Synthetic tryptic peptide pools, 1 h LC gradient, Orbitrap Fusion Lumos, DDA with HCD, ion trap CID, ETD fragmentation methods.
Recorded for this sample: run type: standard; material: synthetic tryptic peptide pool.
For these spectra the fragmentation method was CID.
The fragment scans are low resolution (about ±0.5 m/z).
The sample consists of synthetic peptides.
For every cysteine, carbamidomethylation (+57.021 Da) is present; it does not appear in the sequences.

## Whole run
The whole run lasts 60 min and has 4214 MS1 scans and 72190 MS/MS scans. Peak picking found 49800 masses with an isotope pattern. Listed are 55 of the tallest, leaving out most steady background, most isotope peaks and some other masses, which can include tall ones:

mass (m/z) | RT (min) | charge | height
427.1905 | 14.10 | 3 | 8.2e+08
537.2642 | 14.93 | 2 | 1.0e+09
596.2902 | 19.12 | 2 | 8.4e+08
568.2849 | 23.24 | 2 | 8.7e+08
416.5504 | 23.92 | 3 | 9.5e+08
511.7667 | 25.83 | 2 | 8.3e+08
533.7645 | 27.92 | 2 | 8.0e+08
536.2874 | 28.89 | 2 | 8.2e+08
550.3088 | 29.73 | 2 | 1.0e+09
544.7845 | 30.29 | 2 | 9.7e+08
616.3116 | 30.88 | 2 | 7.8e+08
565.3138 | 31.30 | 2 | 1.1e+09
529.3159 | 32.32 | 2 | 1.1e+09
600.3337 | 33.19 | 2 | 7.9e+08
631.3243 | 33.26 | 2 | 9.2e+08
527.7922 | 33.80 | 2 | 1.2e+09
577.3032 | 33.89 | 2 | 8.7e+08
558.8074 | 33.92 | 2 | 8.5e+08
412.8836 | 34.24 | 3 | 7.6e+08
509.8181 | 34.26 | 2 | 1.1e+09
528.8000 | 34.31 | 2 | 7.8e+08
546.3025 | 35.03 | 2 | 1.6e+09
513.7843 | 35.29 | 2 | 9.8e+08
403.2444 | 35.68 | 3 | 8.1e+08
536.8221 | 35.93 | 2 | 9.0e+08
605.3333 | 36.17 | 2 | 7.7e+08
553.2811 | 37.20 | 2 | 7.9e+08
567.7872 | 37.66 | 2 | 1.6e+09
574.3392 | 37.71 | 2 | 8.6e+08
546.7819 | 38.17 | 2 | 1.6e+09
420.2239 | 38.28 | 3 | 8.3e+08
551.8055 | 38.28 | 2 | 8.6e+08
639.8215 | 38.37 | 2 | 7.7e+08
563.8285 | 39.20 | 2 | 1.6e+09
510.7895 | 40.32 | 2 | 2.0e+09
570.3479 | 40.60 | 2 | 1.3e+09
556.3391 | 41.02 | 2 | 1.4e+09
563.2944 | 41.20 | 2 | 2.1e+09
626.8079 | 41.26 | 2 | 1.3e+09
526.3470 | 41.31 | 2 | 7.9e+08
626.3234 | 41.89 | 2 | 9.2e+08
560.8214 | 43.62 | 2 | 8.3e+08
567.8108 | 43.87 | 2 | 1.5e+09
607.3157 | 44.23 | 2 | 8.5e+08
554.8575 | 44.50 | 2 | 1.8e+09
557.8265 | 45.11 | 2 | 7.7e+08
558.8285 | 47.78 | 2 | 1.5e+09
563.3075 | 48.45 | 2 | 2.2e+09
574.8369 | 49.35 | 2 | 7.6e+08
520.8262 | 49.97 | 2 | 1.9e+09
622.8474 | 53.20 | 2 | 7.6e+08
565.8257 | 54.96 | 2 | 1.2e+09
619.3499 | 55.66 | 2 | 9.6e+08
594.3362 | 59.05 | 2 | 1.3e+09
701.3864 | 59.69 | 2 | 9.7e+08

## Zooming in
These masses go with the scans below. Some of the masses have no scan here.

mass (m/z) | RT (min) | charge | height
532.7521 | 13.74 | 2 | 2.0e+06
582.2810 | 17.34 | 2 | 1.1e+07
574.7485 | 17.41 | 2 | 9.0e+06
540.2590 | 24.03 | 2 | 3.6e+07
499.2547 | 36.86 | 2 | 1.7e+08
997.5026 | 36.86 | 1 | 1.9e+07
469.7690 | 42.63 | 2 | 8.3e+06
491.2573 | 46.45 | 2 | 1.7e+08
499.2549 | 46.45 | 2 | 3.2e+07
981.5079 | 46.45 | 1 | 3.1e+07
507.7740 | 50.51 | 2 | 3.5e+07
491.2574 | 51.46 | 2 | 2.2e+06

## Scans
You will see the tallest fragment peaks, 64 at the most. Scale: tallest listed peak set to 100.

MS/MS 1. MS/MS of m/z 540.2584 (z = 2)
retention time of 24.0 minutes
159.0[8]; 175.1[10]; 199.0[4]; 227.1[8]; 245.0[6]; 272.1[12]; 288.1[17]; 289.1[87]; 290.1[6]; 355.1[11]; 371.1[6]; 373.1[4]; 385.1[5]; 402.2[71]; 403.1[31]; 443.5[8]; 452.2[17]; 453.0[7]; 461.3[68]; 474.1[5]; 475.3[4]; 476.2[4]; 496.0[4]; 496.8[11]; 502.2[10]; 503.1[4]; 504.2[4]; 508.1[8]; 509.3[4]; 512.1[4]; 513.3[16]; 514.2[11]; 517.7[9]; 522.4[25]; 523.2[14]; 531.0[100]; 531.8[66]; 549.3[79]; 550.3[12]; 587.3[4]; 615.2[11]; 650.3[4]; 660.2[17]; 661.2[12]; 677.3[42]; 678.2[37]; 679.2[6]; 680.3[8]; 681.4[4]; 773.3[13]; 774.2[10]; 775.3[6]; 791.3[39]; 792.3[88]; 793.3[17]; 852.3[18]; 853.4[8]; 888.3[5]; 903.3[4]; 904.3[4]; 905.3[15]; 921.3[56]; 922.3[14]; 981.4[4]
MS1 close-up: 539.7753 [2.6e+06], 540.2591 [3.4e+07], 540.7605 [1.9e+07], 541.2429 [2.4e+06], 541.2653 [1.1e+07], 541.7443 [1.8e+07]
Annotation:
mz,ion
792.3,y6
289.1,y2
549.3,y4
402.2,y3
461.3,y7++
921.3,y7
677.3,y5
791.3,b7
793.3,y6 iso1
288.1,b3
660.2,b6-H2O or y5-NH3
452.2,y7-H2O++
905.3,b8
922.3,y7 iso1
773.3,b7-H2O
550.3,y4 iso1
272.1,y2-NH3
175.1,y1
159.0,b2
888.3,b8-NH3
904.3,y7-NH3
903.3,y7-H2O
Potential peptides:
1) ASEDQFINR, leaning, 70%

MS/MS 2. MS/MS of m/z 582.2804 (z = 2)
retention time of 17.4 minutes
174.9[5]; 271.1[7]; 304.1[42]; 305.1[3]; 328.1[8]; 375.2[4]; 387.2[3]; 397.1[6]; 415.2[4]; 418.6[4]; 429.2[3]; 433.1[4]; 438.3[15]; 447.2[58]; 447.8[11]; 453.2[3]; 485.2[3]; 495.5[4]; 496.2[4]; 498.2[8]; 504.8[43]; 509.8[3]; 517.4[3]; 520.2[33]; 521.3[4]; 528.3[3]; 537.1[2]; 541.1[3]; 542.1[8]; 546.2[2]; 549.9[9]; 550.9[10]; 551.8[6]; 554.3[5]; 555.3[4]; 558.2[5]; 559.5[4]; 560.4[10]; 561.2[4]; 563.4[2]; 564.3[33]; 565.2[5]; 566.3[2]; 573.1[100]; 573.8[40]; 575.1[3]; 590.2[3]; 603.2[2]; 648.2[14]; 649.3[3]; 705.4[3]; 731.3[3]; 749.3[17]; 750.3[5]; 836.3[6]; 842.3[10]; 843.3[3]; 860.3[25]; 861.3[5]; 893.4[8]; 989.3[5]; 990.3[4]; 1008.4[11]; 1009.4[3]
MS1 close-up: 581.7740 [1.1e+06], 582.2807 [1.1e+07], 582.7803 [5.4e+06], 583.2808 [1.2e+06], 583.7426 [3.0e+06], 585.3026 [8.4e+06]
Annotation:
mz,ion
573.1,prec-H2O++
447.2,y8++
504.8,y9++
304.1,y2
520.2,y4
860.3,b8
749.3,y6
438.3,y8-H2O++
648.2,y5
1008.4,y9
842.3,b8-H2O
893.4,y8
328.1,b3
498.2,b5-H2O
271.1,b2
397.1,b4-H2O
836.3,y7
989.3,b9
750.3,y6 iso1
861.3,b8 iso1
174.9,y1
521.3,y4 iso1
418.6,y7++
433.1,y3
375.2,y6++
387.2,a4
649.3,y5 iso1
1009.4,y9 iso1
Potential peptides:
1) (+42.01)-LDGSTKSEER, fairly confident, 90%

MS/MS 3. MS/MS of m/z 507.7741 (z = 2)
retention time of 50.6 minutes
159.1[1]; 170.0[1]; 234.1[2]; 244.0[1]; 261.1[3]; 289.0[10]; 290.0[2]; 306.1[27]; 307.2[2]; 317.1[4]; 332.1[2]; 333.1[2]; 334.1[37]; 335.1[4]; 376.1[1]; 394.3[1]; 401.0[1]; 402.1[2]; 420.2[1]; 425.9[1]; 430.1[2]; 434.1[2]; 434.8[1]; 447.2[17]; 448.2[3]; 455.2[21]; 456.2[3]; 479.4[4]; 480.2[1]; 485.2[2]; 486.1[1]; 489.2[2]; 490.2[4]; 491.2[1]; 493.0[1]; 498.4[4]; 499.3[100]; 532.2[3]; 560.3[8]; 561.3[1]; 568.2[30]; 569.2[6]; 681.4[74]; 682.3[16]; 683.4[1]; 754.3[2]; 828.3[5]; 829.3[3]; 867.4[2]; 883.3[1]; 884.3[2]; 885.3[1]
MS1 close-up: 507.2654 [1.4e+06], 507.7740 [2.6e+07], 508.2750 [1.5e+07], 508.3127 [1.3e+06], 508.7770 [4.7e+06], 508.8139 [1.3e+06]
Annotation:
mz,ion
681.4,y6
334.1,b2
568.2,y5
306.1,a2
455.2,y4
447.2,b3
682.3,y6 iso1
560.3,b4
569.2,y5 iso1
828.3,y7
317.1,b2-NH3
261.1,y2
532.2,a4
829.3,y7 iso1
448.2,b3 iso1
456.2,y4 iso1
867.4,b7
754.3,b6
561.3,b4 iso1
Potential peptides:
1) WFILGHLE, confident, 99%

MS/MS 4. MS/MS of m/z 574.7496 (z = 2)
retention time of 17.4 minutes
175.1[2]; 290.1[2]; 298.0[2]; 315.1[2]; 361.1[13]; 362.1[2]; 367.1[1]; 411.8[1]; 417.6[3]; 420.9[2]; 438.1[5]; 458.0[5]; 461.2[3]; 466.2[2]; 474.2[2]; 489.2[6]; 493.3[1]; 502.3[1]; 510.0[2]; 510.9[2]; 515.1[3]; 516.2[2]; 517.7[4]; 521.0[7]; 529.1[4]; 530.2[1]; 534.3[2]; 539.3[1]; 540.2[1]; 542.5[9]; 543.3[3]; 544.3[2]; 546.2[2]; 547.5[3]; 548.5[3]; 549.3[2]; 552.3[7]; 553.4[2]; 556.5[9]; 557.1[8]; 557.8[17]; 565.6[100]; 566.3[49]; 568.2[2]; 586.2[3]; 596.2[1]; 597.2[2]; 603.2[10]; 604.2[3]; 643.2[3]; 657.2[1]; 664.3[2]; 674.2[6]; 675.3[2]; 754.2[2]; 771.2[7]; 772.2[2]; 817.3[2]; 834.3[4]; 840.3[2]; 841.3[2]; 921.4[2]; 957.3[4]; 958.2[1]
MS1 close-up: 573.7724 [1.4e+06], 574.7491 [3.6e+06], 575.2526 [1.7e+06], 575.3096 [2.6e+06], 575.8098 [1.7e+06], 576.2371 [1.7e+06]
Annotation:
mz,ion
565.6,prec-H2O++
361.1,y2
603.2,y4
771.2,b7-NH3
489.2,y3
674.2,y5
458.0,b4-NH3
957.3,b8-NH3
529.1,b5-NH3
834.3,y6
417.6,y6++
604.2,y4 iso1
586.2,y4-NH3
643.2,b6-NH3
817.3,y6-NH3
175.1,y1
315.1,b3
675.3,y5 iso1
362.1,y2 iso1
772.2,b7-NH3 iso1
530.2,b5-NH3 iso1
958.2,b8-NH3 iso1
Potential peptides:
1) QGECANQWR, confident, 99%

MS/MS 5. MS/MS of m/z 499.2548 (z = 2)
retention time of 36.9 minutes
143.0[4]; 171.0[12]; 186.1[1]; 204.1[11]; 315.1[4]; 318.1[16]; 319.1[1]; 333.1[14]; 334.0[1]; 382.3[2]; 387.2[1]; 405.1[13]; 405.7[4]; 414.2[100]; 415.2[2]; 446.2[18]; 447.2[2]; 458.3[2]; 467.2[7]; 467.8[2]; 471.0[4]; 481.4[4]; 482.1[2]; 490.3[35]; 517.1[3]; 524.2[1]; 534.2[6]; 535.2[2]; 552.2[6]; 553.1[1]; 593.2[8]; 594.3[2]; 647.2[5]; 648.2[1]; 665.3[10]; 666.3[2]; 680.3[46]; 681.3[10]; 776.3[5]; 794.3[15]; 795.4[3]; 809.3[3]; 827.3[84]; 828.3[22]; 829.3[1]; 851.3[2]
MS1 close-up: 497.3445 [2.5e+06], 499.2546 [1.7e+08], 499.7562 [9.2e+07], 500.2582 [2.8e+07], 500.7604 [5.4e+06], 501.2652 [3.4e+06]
Annotation:
mz,ion
414.2,y7++
827.3,y7
680.3,y6
490.3,prec-H2O++
828.3,y7 iso1
446.2,y4
318.1,b3
794.3,b7
333.1,y3
405.1,b4
171.0,b2
204.1,y2
681.3,y6 iso1
665.3,b6
593.2,y5
534.2,b5-H2O
552.2,b5
776.3,b7-H2O
647.2,b6-H2O
143.0,a2
315.1,y3-H2O
809.3,y7-H2O
795.4,b7 iso1
851.3,b8
666.3,b6 iso1
594.3,y5 iso1
447.2,y4 iso1
535.2,b5-H2O iso1
648.2,b6-H2O iso1
553.1,b5 iso1
Potential peptides:
1) GIM(+15.99)SFLEGK, confident, 99%

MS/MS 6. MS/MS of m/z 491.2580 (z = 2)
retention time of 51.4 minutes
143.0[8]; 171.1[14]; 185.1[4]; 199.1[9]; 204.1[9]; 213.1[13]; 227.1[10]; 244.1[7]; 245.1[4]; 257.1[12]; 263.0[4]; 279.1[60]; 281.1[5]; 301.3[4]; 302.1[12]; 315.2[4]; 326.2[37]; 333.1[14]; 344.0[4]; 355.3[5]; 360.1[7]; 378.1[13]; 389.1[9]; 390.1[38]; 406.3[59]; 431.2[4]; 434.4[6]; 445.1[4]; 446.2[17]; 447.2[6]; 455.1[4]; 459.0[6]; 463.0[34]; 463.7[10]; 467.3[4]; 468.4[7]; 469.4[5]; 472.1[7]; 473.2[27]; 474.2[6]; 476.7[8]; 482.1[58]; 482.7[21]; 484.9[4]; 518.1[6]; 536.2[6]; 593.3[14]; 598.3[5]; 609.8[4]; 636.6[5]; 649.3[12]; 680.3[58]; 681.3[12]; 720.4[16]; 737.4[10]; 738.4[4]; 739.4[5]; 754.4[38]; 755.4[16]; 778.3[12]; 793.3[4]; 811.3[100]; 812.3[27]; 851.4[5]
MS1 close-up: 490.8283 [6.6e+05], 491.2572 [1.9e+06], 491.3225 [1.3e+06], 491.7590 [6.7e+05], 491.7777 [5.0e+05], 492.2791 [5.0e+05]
Compared with scan 5, the neutral mass is about 15.99 Da lighter. Shared peaks include that scan's b2, y2, y3, y4, y5 and y6. Shifted by that mass: that scan's b3 to 302.1, b4 to 389.1, b5 to 536.2, b6 to 649.3, b7 to 778.3.
Annotation:
mz,ion
811.3,y7
406.3,y7++
482.1,prec-H2O++
680.3,y6
463.0,y8++
812.3,y7 iso1
446.2,y4
593.3,y5
171.1,b2
333.1,y3
649.3,b6
681.3,y6 iso1
778.3,b7
302.1,b3
389.1,b4
204.1,y2
143.0,a2
447.2,y4 iso1
536.2,b5
518.1,b5-H2O
793.3,y7-H2O
Potential peptides:
1) GIMSFLEGK, confident, 99%

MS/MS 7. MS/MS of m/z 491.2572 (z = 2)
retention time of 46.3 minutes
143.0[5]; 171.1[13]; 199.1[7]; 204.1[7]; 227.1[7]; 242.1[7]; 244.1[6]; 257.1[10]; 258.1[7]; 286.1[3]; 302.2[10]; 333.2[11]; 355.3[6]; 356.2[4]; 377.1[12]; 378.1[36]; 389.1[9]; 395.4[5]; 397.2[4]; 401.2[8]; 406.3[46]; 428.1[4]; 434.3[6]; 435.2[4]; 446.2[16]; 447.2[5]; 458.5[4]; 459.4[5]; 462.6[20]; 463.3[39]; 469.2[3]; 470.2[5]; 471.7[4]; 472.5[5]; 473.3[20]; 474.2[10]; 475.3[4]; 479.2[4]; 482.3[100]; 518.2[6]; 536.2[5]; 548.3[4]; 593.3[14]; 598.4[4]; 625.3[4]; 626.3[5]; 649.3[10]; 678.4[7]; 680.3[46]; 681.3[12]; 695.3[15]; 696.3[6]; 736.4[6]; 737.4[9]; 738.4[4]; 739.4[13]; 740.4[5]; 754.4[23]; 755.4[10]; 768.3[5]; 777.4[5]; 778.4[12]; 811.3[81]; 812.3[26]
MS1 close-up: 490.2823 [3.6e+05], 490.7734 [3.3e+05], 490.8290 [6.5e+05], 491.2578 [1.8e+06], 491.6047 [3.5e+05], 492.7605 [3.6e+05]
Same precursor as scan 6, but 5 min earlier. The peaks in common include that scan's b7, y2, y3, y4, y5, y6, y7 and y7++.
Annotation:
mz,ion
482.3,prec-H2O++
811.3,y7
680.3,y6
406.3,y7++
812.3,y7 iso1
446.2,y4
593.3,y5
171.1,b2
778.4,b7
681.3,y6 iso1
333.2,y3
649.3,b6
302.2,b3
389.1,b4
204.1,y2
518.2,b5-H2O
143.0,a2
536.2,b5
447.2,y4 iso1
Potential peptides:
1) GIMSFLEGK, confident, 99%

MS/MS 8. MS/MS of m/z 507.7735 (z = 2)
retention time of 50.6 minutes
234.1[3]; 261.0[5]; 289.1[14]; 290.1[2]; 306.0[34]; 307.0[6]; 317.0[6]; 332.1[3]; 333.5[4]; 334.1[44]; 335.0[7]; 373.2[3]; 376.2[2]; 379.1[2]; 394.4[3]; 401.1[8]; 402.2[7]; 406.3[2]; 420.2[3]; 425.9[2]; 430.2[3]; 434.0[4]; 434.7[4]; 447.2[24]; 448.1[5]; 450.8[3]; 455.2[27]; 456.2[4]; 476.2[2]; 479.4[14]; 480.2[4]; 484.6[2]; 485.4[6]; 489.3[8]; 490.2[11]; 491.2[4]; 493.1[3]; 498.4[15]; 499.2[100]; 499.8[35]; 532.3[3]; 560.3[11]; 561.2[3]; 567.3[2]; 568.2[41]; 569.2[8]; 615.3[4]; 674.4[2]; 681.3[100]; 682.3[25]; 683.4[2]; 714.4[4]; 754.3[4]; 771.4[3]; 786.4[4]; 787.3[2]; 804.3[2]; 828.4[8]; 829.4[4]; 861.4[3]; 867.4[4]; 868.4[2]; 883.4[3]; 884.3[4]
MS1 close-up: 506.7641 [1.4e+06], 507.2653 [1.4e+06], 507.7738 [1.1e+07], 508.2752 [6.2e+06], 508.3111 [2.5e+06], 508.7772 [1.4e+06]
Same precursor as scan 3 and at about the same time. Shared peaks include scan 3's b4, b6, b7, y2, y4, y5, y6 and y7.
Annotation:
mz,ion
499.2,prec-H2O++
681.3,y6
334.1,b2
568.2,y5
306.0,a2
455.2,y4
682.3,y6 iso1
447.2,b3
560.3,b4
569.2,y5 iso1
828.4,y7
261.0,y2
448.1,b3 iso1
867.4,b7
456.2,y4 iso1
754.3,b6
829.4,y7 iso1
532.3,a4
561.2,b4 iso1
868.4,b7 iso1
Potential peptides:
1) WFILGHLE, confident, 99%

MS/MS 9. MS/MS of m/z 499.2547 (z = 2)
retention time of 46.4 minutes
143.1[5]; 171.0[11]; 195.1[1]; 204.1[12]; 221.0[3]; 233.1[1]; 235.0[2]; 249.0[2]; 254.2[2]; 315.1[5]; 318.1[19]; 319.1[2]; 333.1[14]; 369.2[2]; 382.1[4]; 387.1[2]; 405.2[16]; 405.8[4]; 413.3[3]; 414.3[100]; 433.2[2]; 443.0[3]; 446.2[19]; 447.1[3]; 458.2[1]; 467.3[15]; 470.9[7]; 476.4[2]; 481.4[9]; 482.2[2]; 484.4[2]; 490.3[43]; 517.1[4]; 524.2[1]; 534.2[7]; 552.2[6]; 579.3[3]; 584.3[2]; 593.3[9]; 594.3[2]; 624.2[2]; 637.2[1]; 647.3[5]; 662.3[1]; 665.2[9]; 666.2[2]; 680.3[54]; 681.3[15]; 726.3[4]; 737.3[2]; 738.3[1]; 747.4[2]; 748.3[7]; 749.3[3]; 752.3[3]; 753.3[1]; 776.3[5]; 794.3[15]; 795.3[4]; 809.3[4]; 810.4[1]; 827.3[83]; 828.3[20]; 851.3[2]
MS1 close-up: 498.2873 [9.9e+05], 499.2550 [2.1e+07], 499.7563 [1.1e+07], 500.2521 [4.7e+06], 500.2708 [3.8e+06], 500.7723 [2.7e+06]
The same precursor as scan 5, but 10 min later. Shared peaks include that scan's b8, y2, y3, y4, y5, y6, y7 and y7++.
Annotation:
mz,ion
414.3,y7++
827.3,y7
680.3,y6
490.3,prec-H2O++
828.3,y7 iso1
318.1,b3
446.2,y4
405.2,b4
794.3,b7
681.3,y6 iso1
333.1,y3
204.1,y2
171.0,b2
593.3,y5
665.2,b6
534.2,b5-H2O
552.2,b5
143.1,a2
776.3,b7-H2O
315.1,y3-H2O
647.3,b6-H2O
809.3,y7-H2O
795.3,b7 iso1
447.1,y4 iso1
851.3,b8
594.3,y5 iso1
666.2,b6 iso1
810.4,y7-H2O iso1
Potential peptides:
1) GIM(+15.99)SFLEGK, confident, 99%

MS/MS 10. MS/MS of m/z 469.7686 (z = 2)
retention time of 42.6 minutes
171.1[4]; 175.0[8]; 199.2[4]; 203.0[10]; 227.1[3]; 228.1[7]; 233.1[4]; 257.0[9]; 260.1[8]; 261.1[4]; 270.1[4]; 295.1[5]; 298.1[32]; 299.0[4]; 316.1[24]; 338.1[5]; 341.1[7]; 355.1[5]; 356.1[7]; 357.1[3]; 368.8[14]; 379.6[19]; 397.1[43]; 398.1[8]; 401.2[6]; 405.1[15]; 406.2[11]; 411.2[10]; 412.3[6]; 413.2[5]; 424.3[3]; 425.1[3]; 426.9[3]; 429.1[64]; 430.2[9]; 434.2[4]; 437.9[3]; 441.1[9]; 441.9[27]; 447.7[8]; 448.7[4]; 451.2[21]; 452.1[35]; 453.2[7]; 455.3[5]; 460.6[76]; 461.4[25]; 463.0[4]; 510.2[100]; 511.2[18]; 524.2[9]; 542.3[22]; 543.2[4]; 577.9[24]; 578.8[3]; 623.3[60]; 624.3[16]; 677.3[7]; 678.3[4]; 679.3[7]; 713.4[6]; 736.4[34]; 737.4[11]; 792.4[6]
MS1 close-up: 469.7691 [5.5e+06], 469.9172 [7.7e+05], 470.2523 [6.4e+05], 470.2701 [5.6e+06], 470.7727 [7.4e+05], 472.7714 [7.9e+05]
Annotation:
mz,ion
510.2,y4
460.6,prec-H2O++
429.1,b4
623.3,y5
397.1,y3
736.4,y6
298.1,b3-H2O
316.1,b3
542.3,b5
511.2,y4 iso1
624.3,y5 iso1
368.8,y6++
737.4,y6 iso1
411.2,b4-H2O
203.0,b2
430.2,b4 iso1
524.2,b5-H2O
175.0,a2
260.1,y2
398.1,y3 iso1
679.3,b6
792.4,b7
401.2,a4
543.2,b5 iso1
Potential peptides:
1) DSLLIHLQ, confident, 99%

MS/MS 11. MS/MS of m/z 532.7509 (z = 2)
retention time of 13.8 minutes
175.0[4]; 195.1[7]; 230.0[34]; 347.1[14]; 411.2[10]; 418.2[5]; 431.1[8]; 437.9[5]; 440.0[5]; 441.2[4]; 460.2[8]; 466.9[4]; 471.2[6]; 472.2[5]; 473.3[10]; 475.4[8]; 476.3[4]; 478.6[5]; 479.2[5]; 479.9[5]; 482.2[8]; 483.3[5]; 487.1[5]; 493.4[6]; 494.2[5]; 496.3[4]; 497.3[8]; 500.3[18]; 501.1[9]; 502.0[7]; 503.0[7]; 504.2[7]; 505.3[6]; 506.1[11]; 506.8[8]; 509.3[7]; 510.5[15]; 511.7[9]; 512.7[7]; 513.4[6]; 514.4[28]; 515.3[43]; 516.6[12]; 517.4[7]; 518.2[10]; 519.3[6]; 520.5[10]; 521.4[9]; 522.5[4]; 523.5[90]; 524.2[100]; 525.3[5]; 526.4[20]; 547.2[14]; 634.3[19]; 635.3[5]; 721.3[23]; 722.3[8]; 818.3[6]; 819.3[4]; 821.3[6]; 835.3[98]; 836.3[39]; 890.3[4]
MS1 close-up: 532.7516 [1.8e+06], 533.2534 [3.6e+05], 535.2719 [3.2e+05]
Annotation:
mz,ion
835.3,y8
523.5,prec-H2O++
836.3,y8 iso1
230.0,b2
721.3,y7
634.3,y6
347.1,y3
547.2,y5
518.2,b5
473.3,y9-H2O++
460.2,y4
431.1,b4
482.2,y9++
722.3,y7 iso1
818.3,y8-NH3
418.2,y8++
635.3,y6 iso1
890.3,b9
175.0,y1
Potential peptides:
1) TQNSSSLGDR, confident, 99%

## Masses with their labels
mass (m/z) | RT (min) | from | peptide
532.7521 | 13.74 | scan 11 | TQNSSSLGDR
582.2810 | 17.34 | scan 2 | (+42.01)-LDGSTKSEER
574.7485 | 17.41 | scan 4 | QGECANQWR
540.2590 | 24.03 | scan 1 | ASEDQFINR (uncertain)
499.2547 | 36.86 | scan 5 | GIM(+15.99)SFLEGK
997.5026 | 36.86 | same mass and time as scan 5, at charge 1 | GIM(+15.99)SFLEGK
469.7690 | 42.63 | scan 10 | DSLLIHLQ
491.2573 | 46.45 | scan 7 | GIMSFLEGK
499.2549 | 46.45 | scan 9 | GIM(+15.99)SFLEGK
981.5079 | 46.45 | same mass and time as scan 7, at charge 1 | GIMSFLEGK
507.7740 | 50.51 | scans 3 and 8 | WFILGHLE
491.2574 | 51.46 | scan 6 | GIMSFLEGK